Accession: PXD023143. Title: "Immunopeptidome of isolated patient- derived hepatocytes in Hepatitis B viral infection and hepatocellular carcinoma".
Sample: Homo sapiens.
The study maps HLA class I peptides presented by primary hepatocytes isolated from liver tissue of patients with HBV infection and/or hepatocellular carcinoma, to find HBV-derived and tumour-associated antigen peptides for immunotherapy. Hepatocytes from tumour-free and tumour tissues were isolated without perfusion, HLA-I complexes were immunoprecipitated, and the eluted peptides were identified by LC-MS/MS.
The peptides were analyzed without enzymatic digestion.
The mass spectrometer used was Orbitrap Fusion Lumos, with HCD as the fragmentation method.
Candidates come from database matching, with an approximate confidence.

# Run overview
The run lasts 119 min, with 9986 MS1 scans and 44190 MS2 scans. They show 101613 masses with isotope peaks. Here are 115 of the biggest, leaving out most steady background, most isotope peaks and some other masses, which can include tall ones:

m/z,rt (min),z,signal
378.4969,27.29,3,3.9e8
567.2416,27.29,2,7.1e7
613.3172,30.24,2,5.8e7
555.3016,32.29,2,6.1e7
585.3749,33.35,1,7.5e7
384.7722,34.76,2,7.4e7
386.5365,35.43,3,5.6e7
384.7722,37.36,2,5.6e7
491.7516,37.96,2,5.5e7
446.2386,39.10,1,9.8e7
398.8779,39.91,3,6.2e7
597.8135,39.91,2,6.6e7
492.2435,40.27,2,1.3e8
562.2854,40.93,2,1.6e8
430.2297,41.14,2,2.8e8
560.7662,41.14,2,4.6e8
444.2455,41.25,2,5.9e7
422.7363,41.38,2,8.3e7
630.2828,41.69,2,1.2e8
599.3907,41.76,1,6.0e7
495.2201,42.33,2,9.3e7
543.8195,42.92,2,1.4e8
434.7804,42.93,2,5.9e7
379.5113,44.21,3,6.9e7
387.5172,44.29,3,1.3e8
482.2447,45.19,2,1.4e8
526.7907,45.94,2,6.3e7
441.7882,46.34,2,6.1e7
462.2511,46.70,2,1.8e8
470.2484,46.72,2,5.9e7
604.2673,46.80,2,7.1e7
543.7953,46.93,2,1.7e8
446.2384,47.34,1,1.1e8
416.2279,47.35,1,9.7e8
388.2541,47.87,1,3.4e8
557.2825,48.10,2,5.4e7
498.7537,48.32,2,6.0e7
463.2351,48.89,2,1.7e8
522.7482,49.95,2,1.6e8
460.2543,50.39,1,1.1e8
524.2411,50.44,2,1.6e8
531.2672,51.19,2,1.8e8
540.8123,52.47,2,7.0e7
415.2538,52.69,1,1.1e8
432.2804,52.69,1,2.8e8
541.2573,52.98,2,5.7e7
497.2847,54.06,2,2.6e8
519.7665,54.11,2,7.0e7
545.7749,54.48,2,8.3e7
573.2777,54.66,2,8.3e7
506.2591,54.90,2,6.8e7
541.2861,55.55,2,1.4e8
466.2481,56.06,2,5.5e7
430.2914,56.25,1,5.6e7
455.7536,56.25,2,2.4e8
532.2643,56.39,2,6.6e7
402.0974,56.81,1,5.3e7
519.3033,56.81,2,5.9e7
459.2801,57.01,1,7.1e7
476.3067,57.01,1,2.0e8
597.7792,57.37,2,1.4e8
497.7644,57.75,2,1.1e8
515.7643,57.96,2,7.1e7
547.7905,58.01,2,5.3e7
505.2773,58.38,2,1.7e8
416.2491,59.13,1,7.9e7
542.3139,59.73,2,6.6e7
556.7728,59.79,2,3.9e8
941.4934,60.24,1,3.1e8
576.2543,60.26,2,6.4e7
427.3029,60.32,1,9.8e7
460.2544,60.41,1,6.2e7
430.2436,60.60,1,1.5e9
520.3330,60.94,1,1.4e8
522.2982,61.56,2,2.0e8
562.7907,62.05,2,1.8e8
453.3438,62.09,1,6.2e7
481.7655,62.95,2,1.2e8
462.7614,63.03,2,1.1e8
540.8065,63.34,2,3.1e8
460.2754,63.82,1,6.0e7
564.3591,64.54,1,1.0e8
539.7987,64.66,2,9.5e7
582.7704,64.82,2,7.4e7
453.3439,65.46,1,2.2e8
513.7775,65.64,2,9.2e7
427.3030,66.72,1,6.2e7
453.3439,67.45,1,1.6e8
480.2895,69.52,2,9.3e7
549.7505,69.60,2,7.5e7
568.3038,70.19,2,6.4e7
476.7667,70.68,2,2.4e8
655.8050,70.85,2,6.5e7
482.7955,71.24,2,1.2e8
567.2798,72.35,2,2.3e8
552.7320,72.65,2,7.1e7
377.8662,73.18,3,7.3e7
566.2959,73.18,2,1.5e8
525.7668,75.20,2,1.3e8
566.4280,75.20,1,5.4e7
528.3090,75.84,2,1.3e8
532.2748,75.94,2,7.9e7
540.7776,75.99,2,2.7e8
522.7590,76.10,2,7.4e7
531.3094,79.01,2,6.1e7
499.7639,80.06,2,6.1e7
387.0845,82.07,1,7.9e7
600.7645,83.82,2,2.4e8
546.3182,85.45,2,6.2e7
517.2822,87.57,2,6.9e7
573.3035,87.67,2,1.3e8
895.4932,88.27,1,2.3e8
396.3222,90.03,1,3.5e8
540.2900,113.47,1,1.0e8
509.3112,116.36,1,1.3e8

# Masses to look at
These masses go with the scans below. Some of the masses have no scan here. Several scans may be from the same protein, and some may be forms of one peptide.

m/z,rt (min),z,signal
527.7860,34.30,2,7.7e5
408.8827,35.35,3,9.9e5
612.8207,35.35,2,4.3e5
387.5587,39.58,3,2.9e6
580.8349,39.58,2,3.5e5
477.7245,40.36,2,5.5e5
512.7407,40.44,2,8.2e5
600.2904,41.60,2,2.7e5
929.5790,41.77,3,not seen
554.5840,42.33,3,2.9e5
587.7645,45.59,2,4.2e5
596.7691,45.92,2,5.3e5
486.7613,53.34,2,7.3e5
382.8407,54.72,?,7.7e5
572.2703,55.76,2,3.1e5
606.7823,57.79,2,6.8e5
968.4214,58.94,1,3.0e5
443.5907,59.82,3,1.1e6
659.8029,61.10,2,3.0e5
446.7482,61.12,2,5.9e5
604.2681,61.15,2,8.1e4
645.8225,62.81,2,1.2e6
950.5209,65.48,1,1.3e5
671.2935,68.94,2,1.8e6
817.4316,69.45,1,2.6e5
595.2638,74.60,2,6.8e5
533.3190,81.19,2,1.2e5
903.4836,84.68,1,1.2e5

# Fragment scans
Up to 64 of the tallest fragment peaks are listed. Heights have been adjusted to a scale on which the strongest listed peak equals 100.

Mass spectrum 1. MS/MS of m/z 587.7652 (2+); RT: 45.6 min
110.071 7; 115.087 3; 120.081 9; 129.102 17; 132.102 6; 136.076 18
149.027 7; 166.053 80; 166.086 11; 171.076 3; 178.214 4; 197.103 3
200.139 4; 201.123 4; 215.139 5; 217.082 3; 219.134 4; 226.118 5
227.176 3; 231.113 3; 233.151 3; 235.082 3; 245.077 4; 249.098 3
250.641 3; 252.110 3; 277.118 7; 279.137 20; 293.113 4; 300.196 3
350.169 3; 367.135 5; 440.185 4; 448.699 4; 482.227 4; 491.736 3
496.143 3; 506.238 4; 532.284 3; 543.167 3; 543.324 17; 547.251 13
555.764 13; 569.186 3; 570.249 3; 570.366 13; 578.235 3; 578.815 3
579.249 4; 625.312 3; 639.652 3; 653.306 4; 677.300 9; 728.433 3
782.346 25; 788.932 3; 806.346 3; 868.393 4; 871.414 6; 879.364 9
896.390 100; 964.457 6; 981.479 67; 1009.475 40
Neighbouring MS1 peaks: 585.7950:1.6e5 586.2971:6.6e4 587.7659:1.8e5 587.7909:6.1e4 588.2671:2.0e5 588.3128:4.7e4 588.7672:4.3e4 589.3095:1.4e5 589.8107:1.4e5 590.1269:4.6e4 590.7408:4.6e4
Candidates:
1. YERGFENIM(ox) (99%)
From: Transmembrane protein 214 (TMEM214, Q6NUQ4)
Fragment matches: 120.08: immonium F; 136.08: immonium Y; 166.05: y1; 215.14: y2-CH4SO; 277.12: internal FE; 279.14: y2; 293.11: b2; 440.19: b7-NH3++; 448.70: b7++; 506.24: b4; 555.76: p-CH4SO++; 579.25: p-NH3++; 625.31: a5; 653.31: b5; 782.35: b6; 868.39: a7; 879.36: b7-NH3; 896.39: b7; 981.48: a8; 1009.48: b8

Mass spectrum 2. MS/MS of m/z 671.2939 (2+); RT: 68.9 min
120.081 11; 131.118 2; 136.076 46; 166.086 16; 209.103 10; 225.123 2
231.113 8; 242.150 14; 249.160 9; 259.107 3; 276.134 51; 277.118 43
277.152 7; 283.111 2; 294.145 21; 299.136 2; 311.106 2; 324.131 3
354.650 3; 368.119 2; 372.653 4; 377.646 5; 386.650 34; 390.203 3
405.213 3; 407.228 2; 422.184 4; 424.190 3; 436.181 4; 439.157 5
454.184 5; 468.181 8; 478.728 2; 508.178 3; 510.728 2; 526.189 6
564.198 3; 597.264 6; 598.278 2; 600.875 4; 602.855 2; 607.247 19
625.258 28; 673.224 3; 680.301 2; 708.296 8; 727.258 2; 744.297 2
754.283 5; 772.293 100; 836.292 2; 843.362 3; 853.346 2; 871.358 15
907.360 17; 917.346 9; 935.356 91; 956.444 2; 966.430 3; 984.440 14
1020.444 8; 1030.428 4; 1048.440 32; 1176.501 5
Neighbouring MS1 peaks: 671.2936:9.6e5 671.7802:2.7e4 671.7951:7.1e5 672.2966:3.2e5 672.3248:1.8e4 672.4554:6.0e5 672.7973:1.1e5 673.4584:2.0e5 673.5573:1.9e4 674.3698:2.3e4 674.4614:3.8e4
Candidates:
1. AHDDSVM(ox)YLQF (99%)
From: WD repeat-containing protein 3 (WDR3, Q9UNX4)
Fragment matches: 120.08: immonium F; 136.08: immonium Y; 166.09: y1; 209.10: b2; 242.15: internal LQ; 249.16: internal YL-CO; 276.13: y2-H2O; 277.12: y2-NH3; 277.15: internal YL; 283.11: internal M(ox)Y-CO; 294.15: y2; 311.11: internal M(ox)Y; 324.13: b3; 368.12: internal HDD; 377.65: b7-H2O++; 386.65: b7++; 390.20: y3-NH3; 405.21: internal YLQ; 407.23: y3; 424.19: internal M(ox)YL; 439.16: b4; 468.18: b8++; 508.18: b5-H2O; 526.19: b5; 597.26: a6; 607.25: b6-H2O; 625.26: b6; 708.30: b7-CH4SO; 744.30: a7; 754.28: b7-H2O; 772.29: b7; 871.36: b8-CH4SO; 907.36: a8; 917.35: b8-H2O; 935.36: b8; 984.44: b9-CH4SO; 1020.44: a9; 1030.43: b9-H2O; 1048.44: b9; 1176.50: b10

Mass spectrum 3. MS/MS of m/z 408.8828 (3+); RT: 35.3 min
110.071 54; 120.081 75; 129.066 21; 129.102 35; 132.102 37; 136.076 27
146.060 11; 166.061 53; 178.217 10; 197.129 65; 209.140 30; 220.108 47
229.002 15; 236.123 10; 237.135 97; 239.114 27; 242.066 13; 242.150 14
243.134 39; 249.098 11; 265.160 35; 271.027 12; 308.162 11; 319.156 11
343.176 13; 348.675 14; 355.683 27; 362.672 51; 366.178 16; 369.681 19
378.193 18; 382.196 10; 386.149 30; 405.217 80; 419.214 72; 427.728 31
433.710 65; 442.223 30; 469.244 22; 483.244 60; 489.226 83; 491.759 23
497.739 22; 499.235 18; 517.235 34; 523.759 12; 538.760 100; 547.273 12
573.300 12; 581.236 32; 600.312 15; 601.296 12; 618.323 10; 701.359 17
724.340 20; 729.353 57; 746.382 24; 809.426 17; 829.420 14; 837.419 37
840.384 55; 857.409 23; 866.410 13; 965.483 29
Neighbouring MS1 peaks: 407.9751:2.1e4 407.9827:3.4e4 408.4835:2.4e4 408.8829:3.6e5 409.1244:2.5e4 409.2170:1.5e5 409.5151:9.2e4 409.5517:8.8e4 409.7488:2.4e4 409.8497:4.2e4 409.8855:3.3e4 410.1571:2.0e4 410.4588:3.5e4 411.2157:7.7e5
Candidates:
1. VHEDRSIQQI (99%)
From: Inhibitor of nuclear factor kappa-B kinase subunit epsilon (IKBKE, Q14164)
Fragment matches: 110.07: immonium H; 132.10: y1; 209.14: a2; 237.14: b2; 242.15: y2-H2O; 243.13: y2-NH3; 319.16: b5++; 362.67: b6++; 366.18: b3; 419.21: b7++; 483.24: b8++; 538.76: b9-NH3++; 547.27: b9++; 724.34: b6; 809.43: a7; 837.42: b7; 965.48: b8

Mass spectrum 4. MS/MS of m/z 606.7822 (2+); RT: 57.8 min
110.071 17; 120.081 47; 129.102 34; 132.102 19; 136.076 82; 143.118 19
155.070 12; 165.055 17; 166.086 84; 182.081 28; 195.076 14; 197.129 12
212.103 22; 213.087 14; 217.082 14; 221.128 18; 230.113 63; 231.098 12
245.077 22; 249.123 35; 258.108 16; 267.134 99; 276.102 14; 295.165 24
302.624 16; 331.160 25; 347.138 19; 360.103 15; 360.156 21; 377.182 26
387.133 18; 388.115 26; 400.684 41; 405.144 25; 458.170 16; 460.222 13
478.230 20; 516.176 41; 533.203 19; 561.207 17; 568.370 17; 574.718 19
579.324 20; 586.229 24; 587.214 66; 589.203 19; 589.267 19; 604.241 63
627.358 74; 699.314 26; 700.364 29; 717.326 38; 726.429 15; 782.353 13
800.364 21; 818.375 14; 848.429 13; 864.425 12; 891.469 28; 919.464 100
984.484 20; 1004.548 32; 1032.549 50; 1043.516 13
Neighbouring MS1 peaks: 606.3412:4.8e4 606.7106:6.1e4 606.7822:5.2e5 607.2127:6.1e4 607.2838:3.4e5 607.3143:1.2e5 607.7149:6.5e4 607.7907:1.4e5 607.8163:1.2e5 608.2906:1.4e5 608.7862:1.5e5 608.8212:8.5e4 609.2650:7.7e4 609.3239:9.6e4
Candidates:
1. QEM(ox)QALTQTF (99%)
From: Fasciculation and elongation protein zeta-1 (FEZ1, Q99689)
Fragment matches: 120.08: immonium F; 166.09: y1; 230.11: a2; 249.12: y2-H2O; 258.11: b2; 267.13: y2; 276.10: internal M(ox)Q; 331.16: internal TQT; 347.14: internal M(ox)QA; 377.18: y3-H2O; 387.13: b3-H2O; 388.12: b3-NH3; 405.14: b3; 460.22: internal M(ox)QAL; 478.23: y4-H2O; 516.18: b4-NH3; 533.20: b4; 586.23: b5-H2O; 587.21: b5-NH3; 604.24: b5; 699.31: b6-H2O; 717.33: b6; 800.36: b7-H2O; 818.38: b7

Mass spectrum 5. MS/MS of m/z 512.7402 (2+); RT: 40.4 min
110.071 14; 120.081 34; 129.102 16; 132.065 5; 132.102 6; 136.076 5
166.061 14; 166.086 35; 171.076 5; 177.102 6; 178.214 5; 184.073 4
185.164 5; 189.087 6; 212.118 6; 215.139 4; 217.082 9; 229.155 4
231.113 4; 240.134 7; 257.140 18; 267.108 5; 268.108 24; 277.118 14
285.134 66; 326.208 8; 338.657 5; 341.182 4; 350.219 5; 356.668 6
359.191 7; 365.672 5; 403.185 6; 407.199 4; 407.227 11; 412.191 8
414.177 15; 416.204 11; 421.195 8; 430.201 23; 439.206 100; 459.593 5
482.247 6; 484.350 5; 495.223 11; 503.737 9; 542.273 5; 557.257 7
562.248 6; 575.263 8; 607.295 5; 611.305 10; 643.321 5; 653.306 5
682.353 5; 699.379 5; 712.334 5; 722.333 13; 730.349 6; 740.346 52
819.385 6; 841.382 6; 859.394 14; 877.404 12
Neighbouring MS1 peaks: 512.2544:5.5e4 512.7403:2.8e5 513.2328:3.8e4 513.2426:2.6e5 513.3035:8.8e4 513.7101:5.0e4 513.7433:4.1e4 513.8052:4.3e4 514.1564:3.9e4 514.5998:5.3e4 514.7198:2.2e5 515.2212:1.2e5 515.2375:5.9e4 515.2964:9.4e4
Candidates:
1. FHEKTSEF (99%)
From: Cationic amino acid transporter 2 (SLC7A2, P52569)
Fragment matches: 110.07: immonium H; 120.08: immonium F; 166.09: y1; 171.08: internal TS-H2O; 189.09: internal TS; 217.08: internal SE; 257.14: a2; 267.11: internal HE; 277.12: y2-H2O; 285.13: b2; 341.18: internal EKT-H2O; 359.19: internal EKT; 414.18: b3; 421.20: b7-H2O++; 430.20: b7++; 439.21: y7++; 503.74: p-H2O++; 542.27: b4; 611.31: y5; 643.32: b5; 712.33: b6-H2O; 722.33: y6-H2O; 730.35: b6; 740.35: y6; 841.38: b7-H2O; 859.39: b7; 877.40: y7

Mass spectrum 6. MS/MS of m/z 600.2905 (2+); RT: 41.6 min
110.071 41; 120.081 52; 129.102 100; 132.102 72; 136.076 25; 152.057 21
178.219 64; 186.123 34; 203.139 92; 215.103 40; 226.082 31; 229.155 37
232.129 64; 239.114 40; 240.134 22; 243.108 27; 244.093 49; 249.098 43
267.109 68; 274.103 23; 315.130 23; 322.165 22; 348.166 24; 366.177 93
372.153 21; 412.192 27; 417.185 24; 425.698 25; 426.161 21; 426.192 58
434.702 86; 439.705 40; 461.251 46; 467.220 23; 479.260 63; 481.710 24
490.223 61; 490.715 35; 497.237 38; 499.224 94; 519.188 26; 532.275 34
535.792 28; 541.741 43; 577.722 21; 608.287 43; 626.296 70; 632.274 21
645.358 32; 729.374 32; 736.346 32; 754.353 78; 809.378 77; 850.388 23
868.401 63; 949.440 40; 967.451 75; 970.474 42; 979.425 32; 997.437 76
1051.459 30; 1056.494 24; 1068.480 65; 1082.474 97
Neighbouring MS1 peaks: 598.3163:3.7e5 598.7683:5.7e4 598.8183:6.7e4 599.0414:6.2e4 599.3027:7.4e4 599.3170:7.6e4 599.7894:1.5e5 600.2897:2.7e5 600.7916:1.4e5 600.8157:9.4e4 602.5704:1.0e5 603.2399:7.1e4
Candidates:
1. EHVIM(ox)QNEAL (99%)
From: Rap1 GTPase-GDP dissociation stimulator 1 (RAP1GDS1, P52306)
Fragment matches: 110.07: immonium H; 132.10: y1; 203.14: y2; 226.08: internal NE-H2O; 239.11: a2; 243.11: internal QN; 244.09: internal NE; 249.10: b2-H2O; 267.11: b2; 315.13: internal NEA; 348.17: b3-H2O; 366.18: b3; 372.15: internal QNE; 425.70: b7-H2O++; 426.19: b7-NH3++; 434.70: b7++; 461.25: b4-H2O; 479.26: b4; 490.22: b8-H2O++; 490.72: b8-NH3++; 499.22: b8++; 519.19: internal M(ox)QNE; 608.29: b5-H2O; 626.30: b5; 736.35: b6-H2O; 754.35: b6; 850.39: b7-H2O; 868.40: b7; 979.43: b8-H2O; 997.44: b8; 1051.46: b9-NH3; 1068.48: b9

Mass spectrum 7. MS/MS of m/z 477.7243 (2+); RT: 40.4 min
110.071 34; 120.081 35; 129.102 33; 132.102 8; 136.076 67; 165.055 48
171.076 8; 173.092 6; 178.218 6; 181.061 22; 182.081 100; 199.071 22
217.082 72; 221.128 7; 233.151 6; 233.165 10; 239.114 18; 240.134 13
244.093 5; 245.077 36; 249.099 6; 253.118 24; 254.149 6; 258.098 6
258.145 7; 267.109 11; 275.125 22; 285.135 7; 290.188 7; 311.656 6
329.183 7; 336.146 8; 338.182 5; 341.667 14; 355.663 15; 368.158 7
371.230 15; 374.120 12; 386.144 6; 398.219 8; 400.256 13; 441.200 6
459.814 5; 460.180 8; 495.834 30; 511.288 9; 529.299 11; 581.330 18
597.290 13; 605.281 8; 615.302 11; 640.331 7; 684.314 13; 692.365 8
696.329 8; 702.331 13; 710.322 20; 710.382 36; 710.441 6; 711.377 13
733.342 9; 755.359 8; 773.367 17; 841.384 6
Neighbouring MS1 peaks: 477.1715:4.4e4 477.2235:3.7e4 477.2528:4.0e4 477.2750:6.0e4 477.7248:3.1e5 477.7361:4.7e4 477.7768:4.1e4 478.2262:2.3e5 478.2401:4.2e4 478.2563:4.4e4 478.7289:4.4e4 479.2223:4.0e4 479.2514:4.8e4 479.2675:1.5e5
Candidates:
1. DEEKLSAY (99%)
From: Modulator of apoptosis 1 (MOAP1, Q96BY2)
Fragment matches: 136.08: immonium Y; 182.08: y1; 217.08: a2; 240.13: internal EK-H2O; 245.08: b2; 253.12: y2; 258.15: internal EK; 371.23: internal EKL; 374.12: b3; 400.26: internal KLSA; 581.33: y5; 597.29: b5-H2O; 615.30: b5; 684.31: b6-H2O; 692.37: y6-H2O; 702.33: b6; 755.36: b7-H2O; 773.37: b7

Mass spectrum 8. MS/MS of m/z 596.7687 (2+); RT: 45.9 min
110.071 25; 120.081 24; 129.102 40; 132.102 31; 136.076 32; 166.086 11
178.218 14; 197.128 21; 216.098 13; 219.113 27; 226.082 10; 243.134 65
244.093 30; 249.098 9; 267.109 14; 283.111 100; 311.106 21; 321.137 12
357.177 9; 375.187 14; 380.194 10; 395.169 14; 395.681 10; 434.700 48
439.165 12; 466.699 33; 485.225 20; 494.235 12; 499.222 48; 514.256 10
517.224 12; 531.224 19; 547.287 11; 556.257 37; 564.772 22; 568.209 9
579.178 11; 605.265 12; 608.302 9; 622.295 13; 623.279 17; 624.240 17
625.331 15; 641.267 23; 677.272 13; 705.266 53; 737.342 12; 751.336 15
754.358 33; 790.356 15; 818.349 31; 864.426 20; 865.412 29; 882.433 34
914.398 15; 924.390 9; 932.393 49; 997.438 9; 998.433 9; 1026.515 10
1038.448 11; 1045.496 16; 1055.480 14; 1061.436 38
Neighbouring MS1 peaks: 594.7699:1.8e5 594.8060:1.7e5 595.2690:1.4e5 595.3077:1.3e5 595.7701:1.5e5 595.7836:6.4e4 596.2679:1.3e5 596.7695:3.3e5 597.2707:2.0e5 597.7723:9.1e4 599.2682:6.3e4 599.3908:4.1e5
Candidates:
1. M(ox)YQEHINEI (99%)
From: DNA polymerase epsilon catalytic subunit A (POLE, Q07864)
Fragment matches: 110.07: immonium H; 132.10: y1; 136.08: immonium Y; 216.10: internal NE-CO; 226.08: internal NE-H2O; 243.13: y2-H2O; 244.09: internal NE; 249.10: internal EH-H2O; 267.11: internal EH; 283.11: a2; 311.11: b2; 357.18: y3-H2O; 375.19: y3; 380.19: internal EHI; 395.17: internal QEH; 439.17: b3; 466.70: b7++; 494.24: internal EHIN; 531.22: b8++; 564.77: p-CH4SO++; 568.21: b4; 608.30: y5-NH3; 625.33: y5; 641.27: b5-CH4SO; 677.27: a5; 705.27: b5; 737.34: y6-NH3; 790.36: a6; 818.35: b6; 864.43: y7-H2O; 865.41: y7-NH3; 882.43: y7; 932.39: b7; 997.44: b8-CH4SO; 998.43: b8-CH4SO iso1; 1045.50: y8; 1061.44: b8

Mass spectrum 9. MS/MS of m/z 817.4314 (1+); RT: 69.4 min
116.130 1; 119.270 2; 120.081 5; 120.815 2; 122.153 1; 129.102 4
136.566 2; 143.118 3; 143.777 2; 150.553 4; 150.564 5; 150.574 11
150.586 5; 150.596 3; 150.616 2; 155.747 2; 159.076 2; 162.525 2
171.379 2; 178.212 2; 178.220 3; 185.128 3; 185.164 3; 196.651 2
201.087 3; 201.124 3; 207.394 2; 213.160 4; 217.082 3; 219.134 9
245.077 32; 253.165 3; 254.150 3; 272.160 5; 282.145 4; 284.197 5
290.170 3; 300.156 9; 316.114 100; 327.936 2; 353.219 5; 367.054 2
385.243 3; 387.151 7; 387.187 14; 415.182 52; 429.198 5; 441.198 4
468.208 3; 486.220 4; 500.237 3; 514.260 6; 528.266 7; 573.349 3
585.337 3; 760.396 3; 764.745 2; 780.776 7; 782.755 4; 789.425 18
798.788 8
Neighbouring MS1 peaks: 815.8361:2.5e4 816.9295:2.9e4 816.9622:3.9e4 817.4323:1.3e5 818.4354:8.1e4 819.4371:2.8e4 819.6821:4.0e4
Candidates:
1. DEAVIASL (98%)
From: RNA cytosine C(5)-methyltransferase NSUN2 (NSUN2, Q08J23)
Fragment matches: 159.08: internal AS; 185.13: internal IA; 185.16: internal VI-CO; 201.09: internal EA; 201.12: y2-H2O; 213.16: internal VI; 217.08: a2; 219.13: y2; 245.08: b2; 272.16: y3-H2O; 282.15: internal EAV-H2O; 284.20: internal AVI; 290.17: y3; 300.16: internal EAV; 316.11: b3; 385.24: y4-H2O; 387.19: a4; 415.18: b4; 528.27: b5

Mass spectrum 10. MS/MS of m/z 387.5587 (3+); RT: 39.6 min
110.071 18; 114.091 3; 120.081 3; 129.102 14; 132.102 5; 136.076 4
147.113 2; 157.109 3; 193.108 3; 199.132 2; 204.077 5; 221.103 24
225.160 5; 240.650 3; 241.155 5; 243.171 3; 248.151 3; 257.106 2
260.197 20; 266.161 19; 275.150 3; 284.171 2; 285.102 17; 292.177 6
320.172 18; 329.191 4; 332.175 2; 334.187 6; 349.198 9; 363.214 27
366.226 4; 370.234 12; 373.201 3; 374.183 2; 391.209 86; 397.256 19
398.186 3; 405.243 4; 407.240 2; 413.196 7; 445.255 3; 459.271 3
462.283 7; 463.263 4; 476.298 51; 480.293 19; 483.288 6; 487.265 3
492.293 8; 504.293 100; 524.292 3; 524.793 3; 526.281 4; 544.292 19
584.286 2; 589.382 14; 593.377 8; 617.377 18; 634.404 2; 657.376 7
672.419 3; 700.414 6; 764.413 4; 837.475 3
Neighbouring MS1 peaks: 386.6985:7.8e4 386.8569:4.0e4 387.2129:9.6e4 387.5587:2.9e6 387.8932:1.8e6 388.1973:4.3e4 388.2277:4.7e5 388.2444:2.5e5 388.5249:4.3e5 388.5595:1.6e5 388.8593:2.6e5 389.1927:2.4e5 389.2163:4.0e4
Candidates:
1. RYALIM(ox)HKL (99%)
From: Zinc finger and BTB domain-containing protein 11 (ZBTB11, O95625)
Fragment matches: 110.07: immonium H; 114.09: y1-H2O; 132.10: y1; 136.08: immonium Y; 199.13: y3++; 243.17: y2-NH3; 257.11: internal M(ox)H-CO; 260.20: y2; 266.16: internal HK; 285.10: internal M(ox)H; 292.18: a2; 320.17: b2; 329.19: y5++; 363.21: a3; 366.23: p-CH4SO+++; 373.20: b3-H2O; 374.18: b3-NH3; 391.21: b3; 397.26: y3; 398.19: internal IM(ox)H; 413.20: internal M(ox)HK; 476.30: a4; 480.29: y4-CH4SO; 487.27: b4-NH3; 504.29: b4; 526.28: y4-H2O; 544.29: y4; 589.38: a5; 593.38: y5-CH4SO; 617.38: b5; 657.38: y5; 700.41: b6-CH4SO; 764.41: b6; 837.48: b7-CH4SO

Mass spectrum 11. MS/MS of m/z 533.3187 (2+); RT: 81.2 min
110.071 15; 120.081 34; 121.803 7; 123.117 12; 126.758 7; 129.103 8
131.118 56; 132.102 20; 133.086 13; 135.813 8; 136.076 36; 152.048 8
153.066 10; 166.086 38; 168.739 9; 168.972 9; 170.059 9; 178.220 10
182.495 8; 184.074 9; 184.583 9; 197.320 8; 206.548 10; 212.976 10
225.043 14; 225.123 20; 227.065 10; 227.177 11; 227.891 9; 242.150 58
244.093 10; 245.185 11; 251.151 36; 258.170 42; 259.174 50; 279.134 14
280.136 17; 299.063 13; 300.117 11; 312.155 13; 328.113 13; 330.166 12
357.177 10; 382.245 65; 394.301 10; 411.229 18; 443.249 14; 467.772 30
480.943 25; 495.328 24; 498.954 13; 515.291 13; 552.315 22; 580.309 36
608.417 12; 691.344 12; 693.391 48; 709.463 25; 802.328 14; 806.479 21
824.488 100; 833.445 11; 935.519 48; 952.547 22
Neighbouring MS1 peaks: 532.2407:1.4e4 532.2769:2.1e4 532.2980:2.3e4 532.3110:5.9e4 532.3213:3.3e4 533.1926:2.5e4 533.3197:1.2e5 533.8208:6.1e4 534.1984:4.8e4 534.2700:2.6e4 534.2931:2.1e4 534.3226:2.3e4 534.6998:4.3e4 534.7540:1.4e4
Candidates:
1. LQDTLIHLI (99%)
From: mRNA-decapping enzyme 1A (DCP1A, Q9NPI6)
Fragment matches: 110.07: immonium H; 132.10: y1; 225.12: b2-NH3; 227.18: y2-H2O; 242.15: b2; 245.19: y2; 312.16: internal DTL-H2O; 330.17: internal DTL; 357.18: b3; 382.25: y3; 411.23: b7++; 443.25: internal DTLI; 467.77: b8++; 495.33: y4; 608.42: y5; 709.46: y6; 806.48: y7-H2O; 824.49: y7; 935.52: y8-NH3; 952.55: y8

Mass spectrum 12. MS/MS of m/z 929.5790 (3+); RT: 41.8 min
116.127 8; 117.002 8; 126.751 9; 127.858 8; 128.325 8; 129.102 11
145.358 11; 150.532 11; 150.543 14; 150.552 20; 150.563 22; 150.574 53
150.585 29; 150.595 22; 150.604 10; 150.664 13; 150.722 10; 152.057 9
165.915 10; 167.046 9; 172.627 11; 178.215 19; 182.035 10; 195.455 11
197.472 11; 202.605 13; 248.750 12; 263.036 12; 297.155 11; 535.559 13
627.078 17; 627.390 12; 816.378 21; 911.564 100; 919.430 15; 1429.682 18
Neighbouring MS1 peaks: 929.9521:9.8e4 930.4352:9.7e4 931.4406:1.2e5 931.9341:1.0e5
Candidates: no peptide assigned

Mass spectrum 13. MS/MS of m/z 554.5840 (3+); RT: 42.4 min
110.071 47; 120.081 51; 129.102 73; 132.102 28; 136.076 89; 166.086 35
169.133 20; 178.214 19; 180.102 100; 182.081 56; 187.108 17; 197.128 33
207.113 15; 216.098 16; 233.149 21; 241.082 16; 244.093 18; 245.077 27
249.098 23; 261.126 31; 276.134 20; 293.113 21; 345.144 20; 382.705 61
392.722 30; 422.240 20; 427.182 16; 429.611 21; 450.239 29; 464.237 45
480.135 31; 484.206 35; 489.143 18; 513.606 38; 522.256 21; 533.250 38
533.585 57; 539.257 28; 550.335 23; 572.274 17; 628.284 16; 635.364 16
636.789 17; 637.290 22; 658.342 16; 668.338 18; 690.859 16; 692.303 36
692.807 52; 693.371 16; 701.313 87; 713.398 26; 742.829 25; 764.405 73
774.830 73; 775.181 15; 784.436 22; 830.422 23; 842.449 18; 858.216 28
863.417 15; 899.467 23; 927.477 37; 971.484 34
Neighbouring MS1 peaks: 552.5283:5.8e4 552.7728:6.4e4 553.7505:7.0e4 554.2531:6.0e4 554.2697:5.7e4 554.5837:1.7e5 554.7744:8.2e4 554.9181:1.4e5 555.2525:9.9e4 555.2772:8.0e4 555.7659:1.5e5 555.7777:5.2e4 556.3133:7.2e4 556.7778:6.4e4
Candidates:
1. LM(ox)EEDEDAYKKQF (99%)
From: Large ribosomal subunit protein uL18 (RPL5, P46777)
Fragment matches: 120.08: immonium F; 136.08: immonium Y; 166.09: y1; 197.13: b2-CH4SO; 261.13: b2; 276.13: y2-H2O; 392.72: y6++; 422.24: y3; 450.24: y7++; 489.14: internal EDED; 533.25: p-CH4SO+++; 533.59: p-CH4SO+++ iso1; 550.34: y4; 572.27: y9++; 628.28: y10-NH3++; 636.79: y10++; 637.29: y10++ iso1; 692.30: y11-H2O++; 692.81: y11-H2O++ iso1; 701.31: y11++; 713.40: y5; 742.83: y12-CH4SO++; 774.83: y12++; 784.44: y6; 899.47: y7

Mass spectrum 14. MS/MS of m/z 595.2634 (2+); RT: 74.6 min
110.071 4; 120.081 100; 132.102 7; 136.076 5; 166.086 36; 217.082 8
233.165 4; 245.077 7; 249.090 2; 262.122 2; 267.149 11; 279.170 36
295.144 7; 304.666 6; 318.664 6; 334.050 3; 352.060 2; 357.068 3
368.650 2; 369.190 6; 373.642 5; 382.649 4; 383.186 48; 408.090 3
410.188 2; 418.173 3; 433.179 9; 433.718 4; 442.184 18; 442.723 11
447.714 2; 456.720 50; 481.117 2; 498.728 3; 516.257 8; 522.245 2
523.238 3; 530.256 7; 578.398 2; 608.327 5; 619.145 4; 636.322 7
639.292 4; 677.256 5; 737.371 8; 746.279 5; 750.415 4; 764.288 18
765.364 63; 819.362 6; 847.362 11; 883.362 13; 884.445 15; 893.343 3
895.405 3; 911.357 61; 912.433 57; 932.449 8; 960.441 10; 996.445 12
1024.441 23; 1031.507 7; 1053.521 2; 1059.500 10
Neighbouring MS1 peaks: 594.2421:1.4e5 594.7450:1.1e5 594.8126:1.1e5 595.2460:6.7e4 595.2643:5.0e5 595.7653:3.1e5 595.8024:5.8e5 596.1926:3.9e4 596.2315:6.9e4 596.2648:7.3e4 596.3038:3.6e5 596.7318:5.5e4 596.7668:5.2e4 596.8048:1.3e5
Candidates:
1. DEERM(ox)SFLF (99%)
From: Charged multivesicular body protein 7 (CHMP7, Q8WUX9)
Fragment matches: 120.08: immonium F; 166.09: y1; 217.08: a2; 245.08: b2; 279.17: y2; 373.64: b6-H2O++; 382.65: b6++; 677.26: b5; 746.28: b6-H2O; 764.29: b6; 847.36: b7-CH4SO; 883.36: a7; 893.34: b7-H2O; 911.36: b7; 960.44: b8-CH4SO; 996.45: a8; 1024.44: b8
Apparently also in the isolation window: HRDNLEFFL (2+), giving 132.10: y1; 523.24: b4; 636.32: b5; 765.36: b6; 912.43: b7; 1059.50: b8

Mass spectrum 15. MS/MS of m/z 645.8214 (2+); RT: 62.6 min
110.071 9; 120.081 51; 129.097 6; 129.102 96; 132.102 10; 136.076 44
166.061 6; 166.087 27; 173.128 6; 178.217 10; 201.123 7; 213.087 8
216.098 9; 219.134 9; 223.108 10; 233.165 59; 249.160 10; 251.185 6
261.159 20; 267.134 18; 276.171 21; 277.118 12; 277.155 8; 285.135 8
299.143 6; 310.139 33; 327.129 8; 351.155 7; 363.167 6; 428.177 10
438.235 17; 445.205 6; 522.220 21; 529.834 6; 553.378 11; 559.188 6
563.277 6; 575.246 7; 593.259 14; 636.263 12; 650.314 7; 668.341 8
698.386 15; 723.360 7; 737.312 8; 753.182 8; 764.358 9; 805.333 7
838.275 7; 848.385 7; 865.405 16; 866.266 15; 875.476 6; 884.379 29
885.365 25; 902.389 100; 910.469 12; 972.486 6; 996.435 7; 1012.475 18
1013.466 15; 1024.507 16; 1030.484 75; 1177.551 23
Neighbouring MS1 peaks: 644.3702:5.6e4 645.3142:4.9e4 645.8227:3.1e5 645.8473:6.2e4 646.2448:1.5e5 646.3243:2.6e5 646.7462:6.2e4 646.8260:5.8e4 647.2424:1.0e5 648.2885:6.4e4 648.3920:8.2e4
Candidates:
1. IFKPPDPDNTF (99%)
From: Modulator of apoptosis 1 (MOAP1, Q96BY2)
Fragment matches: 120.08: immonium F; 166.09: y1; 213.09: internal PD; 216.10: internal NT; 233.17: a2; 261.16: b2; 267.13: y2; 276.17: internal FK; 310.14: internal PPD; 327.13: internal PDN; 363.17: y3-H2O; 428.18: internal PDNT; 438.24: internal KPPD; 522.22: internal PPDPD; 563.28: b10++; 575.25: y5-H2O; 593.26: y5; 636.26: internal PPDPDN; 698.39: b6; 805.33: y7; 884.38: y8-H2O; 885.37: y8-NH3; 902.39: y8; 910.47: b8; 1012.48: y9-H2O; 1013.47: y9-NH3; 1024.51: b9; 1030.48: y9; 1177.55: y10

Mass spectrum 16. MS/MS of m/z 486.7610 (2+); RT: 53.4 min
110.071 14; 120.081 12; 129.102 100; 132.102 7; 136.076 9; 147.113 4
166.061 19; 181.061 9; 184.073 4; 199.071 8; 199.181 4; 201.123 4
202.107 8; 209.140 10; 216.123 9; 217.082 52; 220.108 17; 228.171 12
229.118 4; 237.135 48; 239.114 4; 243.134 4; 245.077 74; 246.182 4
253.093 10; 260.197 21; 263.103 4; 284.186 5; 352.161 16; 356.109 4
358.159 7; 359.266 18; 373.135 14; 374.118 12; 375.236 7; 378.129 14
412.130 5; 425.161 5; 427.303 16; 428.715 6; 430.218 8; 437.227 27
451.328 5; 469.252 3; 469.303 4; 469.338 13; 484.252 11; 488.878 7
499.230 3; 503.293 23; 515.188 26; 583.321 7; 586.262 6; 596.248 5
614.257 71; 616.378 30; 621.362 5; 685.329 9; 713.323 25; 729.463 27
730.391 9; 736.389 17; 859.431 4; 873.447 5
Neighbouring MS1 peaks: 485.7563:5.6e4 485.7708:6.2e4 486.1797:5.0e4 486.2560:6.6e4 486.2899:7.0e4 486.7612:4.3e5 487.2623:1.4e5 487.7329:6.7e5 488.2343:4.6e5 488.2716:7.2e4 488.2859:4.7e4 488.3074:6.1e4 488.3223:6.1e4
Candidates:
1. VHDFDVKI (99%)
From: RNA polymerase-associated protein RTF1 homolog (RTF1, Q92541)
Fragment matches: 110.07: immonium H; 120.08: immonium F; 132.10: y1; 209.14: a2; 237.14: b2; 260.20: y2; 352.16: b3; 359.27: y3; 378.13: internal DFD; 428.72: y7-NH3++; 437.23: y7++; 499.23: b4; 515.19: internal HDFD; 586.26: a5; 596.25: b5-H2O; 614.26: b5; 621.36: y5; 685.33: a6; 713.32: b6; 736.39: y6; 873.45: y7

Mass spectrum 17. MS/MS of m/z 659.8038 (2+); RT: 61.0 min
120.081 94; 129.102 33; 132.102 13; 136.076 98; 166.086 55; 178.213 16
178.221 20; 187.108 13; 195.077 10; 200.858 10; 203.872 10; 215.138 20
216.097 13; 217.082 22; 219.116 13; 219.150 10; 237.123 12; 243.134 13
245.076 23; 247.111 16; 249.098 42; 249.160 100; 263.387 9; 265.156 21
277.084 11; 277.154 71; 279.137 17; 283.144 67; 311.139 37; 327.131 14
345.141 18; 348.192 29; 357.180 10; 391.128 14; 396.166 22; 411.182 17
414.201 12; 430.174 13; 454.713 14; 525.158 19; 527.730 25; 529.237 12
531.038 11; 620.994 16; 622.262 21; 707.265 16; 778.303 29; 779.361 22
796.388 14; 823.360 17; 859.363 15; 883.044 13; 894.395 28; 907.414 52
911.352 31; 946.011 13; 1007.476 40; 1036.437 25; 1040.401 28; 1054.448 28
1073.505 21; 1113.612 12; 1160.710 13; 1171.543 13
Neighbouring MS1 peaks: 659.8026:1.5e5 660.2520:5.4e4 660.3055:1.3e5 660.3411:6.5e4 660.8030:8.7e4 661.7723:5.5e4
Candidates:
1. IYASQTDQM(ox)VF (99%)
From: Charged multivesicular body protein 7 (CHMP7, Q8WUX9)
Fragment matches: 120.08: immonium F; 136.08: immonium Y; 166.09: y1; 249.16: a2; 265.16: y2; 277.15: b2; 327.13: internal QTD-H2O; 345.14: internal QTD; 348.19: b3; 391.13: internal DQM(ox); 779.36: b7; 907.41: b8; 1036.44: b9-H2O; 1054.45: b9

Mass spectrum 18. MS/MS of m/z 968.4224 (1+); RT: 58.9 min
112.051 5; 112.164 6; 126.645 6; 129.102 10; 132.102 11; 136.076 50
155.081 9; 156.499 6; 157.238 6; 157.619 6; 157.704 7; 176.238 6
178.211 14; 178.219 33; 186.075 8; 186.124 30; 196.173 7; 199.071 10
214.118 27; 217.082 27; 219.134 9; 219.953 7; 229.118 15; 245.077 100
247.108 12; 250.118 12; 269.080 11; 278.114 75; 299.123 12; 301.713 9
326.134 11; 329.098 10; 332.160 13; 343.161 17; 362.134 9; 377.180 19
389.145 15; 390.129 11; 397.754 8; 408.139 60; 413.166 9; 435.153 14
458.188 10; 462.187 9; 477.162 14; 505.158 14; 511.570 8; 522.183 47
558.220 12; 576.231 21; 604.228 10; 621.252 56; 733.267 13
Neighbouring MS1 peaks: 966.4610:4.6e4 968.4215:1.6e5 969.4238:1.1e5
Candidates:
1. DEYNVESI (99%)
From: Large ribosomal subunit protein uL18 (RPL5, P46777)
Fragment matches: 132.10: y1; 136.08: immonium Y; 186.12: internal NV-CO; 214.12: internal NV; 217.08: a2; 219.13: y2; 229.12: internal VE; 245.08: b2; 250.12: internal YN-CO; 278.11: internal YN; 343.16: internal NVE; 377.18: internal YNV; 408.14: b3; 505.16: b4-NH3; 522.18: b4; 604.23: b5-NH3; 621.25: b5; 733.27: b6-NH3

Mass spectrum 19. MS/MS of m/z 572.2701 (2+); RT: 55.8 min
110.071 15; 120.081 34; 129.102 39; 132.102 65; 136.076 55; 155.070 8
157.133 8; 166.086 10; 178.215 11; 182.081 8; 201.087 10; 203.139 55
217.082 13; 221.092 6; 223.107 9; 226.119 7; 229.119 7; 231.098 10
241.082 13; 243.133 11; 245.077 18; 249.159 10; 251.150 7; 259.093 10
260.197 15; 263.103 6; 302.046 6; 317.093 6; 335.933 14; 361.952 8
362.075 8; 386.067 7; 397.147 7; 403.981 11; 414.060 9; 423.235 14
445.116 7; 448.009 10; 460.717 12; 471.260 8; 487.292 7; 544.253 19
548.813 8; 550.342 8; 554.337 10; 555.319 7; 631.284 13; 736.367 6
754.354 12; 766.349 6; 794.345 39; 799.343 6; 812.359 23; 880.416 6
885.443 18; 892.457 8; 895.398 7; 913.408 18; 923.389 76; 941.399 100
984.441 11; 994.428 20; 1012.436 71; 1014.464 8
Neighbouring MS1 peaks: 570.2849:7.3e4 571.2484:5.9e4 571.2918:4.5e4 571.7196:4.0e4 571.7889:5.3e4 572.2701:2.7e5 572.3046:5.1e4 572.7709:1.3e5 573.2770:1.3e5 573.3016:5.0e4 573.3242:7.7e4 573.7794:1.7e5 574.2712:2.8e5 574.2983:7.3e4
Candidates:
1. EEFRSYEAL (98%)
From: Roquin-2 (RC3H2, Q9HBD1)
Fragment matches: 120.08: immonium F; 132.10: y1; 136.08: immonium Y; 201.09: internal EA; 203.14: y2; 231.10: a2; 241.08: b2-H2O; 259.09: b2; 544.25: b4-H2O; 631.28: b5-H2O; 794.35: b6-H2O; 812.36: b6; 885.44: y7; 913.41: a7; 923.39: b7-H2O; 941.40: b7; 984.44: a8; 994.43: b8-H2O; 1012.44: b8

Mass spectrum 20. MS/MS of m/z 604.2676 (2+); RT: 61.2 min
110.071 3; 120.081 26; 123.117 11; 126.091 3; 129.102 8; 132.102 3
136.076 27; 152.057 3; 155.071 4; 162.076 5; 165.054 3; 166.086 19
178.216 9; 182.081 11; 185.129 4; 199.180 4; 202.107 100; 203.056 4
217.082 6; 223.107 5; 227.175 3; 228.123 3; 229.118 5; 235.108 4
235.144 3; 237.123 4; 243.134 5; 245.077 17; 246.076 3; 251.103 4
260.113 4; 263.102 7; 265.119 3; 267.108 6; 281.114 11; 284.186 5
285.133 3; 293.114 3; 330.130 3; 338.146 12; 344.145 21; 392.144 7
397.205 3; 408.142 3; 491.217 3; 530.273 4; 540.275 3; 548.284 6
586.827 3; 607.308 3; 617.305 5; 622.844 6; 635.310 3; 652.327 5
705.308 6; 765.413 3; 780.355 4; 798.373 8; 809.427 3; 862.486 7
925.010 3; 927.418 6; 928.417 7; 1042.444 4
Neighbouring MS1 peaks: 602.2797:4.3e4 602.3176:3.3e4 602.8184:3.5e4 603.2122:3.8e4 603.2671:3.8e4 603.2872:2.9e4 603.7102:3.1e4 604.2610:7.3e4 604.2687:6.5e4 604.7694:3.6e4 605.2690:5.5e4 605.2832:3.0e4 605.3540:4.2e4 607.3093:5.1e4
Candidates:
1. EHAPISYEDF (99%)
From: Protein FAM161A (FAM161A, Q3B820)
Fragment matches: 110.07: immonium H; 120.08: immonium F; 136.08: immonium Y; 166.09: y1; 263.10: y2-H2O; 267.11: b2; 281.11: y2; 338.15: b3; 392.14: y3-H2O; 408.14: internal YED; 530.27: b5-H2O; 548.28: b5; 617.31: b6-H2O; 635.31: b6; 705.31: internal PISYED; 780.36: b7-H2O; 798.37: b7; 927.42: b8; 928.42: b8 iso1; 1042.44: b9

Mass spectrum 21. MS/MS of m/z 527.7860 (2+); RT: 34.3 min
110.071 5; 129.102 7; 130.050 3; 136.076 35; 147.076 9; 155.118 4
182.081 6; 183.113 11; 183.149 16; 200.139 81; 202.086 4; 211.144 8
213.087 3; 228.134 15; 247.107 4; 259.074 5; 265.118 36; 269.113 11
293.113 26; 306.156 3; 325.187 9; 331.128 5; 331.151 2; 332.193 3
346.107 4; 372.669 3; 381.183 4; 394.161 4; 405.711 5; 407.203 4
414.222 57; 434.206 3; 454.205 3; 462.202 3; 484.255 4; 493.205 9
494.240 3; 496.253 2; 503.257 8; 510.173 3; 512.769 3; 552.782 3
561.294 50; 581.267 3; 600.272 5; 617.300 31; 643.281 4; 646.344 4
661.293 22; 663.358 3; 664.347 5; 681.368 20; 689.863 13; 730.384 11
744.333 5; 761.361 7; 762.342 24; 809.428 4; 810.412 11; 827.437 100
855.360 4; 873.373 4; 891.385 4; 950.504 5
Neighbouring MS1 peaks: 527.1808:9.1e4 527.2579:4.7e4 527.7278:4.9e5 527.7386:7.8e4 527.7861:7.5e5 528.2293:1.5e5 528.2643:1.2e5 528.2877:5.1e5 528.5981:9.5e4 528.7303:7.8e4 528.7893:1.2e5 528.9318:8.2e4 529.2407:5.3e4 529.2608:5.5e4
Candidates:
1. NLPINGNGKQ (99%)
From: Glutathione S-transferase P (GSTP1, P09211)
Fragment matches: 130.05: y1-NH3; 147.08: y1; 183.15: internal LP-CO; 200.14: a2; 211.14: internal LP; 228.13: b2; 325.19: b3; 332.19: y3; 405.71: y8-NH3++; 414.22: y8++; 496.25: internal PINGN; 503.26: y5; 600.27: y6-NH3; 617.30: y6; 730.38: y7; 810.41: y8-NH3; 827.44: y8
Apparently also in the isolation window: YETPAHSSY (2+), giving 182.08: y1; 269.11: y2; 293.11: b2; 394.16: b3; 493.21: y4; 661.29: y6; 762.34: y7; 873.37: b8; 891.39: y8

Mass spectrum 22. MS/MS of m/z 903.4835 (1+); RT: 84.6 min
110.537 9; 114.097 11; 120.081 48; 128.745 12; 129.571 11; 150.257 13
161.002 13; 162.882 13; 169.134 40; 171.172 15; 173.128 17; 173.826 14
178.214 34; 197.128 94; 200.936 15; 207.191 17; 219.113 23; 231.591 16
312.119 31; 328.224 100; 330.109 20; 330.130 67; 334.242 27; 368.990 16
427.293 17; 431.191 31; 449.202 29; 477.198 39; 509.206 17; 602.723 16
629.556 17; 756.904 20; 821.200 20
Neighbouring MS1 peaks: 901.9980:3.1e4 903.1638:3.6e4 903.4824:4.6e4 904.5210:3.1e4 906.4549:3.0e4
Candidates:
1. EEAFVPVI (85%)
From: Poly(A) polymerase alpha (PAPOLA, P51003) (or a close relative)
Fragment matches: 120.08: immonium F; 328.22: y3; 330.13: b3; 427.29: y4; 449.20: a4; 477.20: b4

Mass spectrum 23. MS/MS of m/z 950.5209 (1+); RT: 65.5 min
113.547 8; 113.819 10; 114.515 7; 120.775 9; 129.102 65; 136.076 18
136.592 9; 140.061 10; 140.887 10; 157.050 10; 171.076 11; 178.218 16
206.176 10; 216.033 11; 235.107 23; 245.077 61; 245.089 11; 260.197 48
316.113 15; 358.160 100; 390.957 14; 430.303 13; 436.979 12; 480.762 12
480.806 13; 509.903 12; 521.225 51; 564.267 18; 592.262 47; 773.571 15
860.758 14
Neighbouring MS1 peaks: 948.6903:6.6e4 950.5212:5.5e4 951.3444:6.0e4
Candidates:
1. DELYAVKI (99%)
From: Protein kinase C beta type (PRKCB, P05771)
Fragment matches: 136.08: immonium Y; 235.11: internal YA; 245.08: b2; 260.20: y2; 358.16: b3; 430.30: y4; 521.23: b4; 564.27: a5; 592.26: b5

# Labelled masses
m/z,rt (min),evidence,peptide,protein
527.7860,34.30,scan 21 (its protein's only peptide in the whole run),NLPINGNGKQ,GSTP1 (rests on one peptide)
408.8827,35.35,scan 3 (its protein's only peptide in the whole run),VHEDRSIQQI,IKBKE (rests on one peptide)
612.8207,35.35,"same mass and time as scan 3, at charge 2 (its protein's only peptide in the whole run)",VHEDRSIQQI,IKBKE (rests on one peptide)
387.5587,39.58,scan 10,RYALIM(ox)HKL,ZBTB11
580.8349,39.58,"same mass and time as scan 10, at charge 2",RYALIM(ox)HKL,ZBTB11
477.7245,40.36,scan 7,DEEKLSAY,MOAP1
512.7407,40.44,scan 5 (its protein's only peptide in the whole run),FHEKTSEF,SLC7A2 (rests on one peptide)
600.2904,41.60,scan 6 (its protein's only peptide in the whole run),EHVIM(ox)QNEAL,RAP1GDS1 (rests on one peptide)
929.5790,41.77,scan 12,no label,-
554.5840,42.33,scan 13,LM(ox)EEDEDAYKKQF,RPL5
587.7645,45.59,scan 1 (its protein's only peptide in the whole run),YERGFENIM(ox),TMEM214 (rests on one peptide)
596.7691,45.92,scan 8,M(ox)YQEHINEI,POLE
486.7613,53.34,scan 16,VHDFDVKI,RTF1
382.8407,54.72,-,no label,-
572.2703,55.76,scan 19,EEFRSYEAL,RC3H2
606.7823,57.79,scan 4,QEM(ox)QALTQTF,FEZ1
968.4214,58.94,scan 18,DEYNVESI,RPL5
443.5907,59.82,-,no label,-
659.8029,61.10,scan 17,IYASQTDQM(ox)VF,CHMP7
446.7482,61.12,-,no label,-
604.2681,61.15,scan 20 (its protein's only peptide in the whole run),EHAPISYEDF,FAM161A (rests on one peptide)
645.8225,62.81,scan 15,IFKPPDPDNTF,MOAP1
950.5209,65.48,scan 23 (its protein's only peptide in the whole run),DELYAVKI,PRKCB (rests on one peptide)
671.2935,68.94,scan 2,AHDDSVM(ox)YLQF,WDR3
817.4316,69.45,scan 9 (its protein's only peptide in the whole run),DEAVIASL,NSUN2 (rests on one peptide)
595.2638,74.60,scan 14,DEERM(ox)SFLF,CHMP7
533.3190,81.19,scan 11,LQDTLIHLI,DCP1A
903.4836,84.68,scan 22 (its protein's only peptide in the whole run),EEAFVPVI,PAPOLA (or a close relative) (rests on one peptide)

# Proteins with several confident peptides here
- Scans 7 and 15: 2 peptides of Modulator of apoptosis 1 (MOAP1, Q96BY2). These scans cover residues 92-102 and 261-268 of its 351 residues.
- Scans 13 and 18: 2 peptides of Large ribosomal subunit protein uL18 (RPL5, P46777). These scans cover residues 128-135 and 211-223 of its 297 residues.
- Scans 14 and 17: 2 peptides of Charged multivesicular body protein 7 (CHMP7, Q8WUX9). These scans cover residues 27-35 and 312-322 of its 453 residues.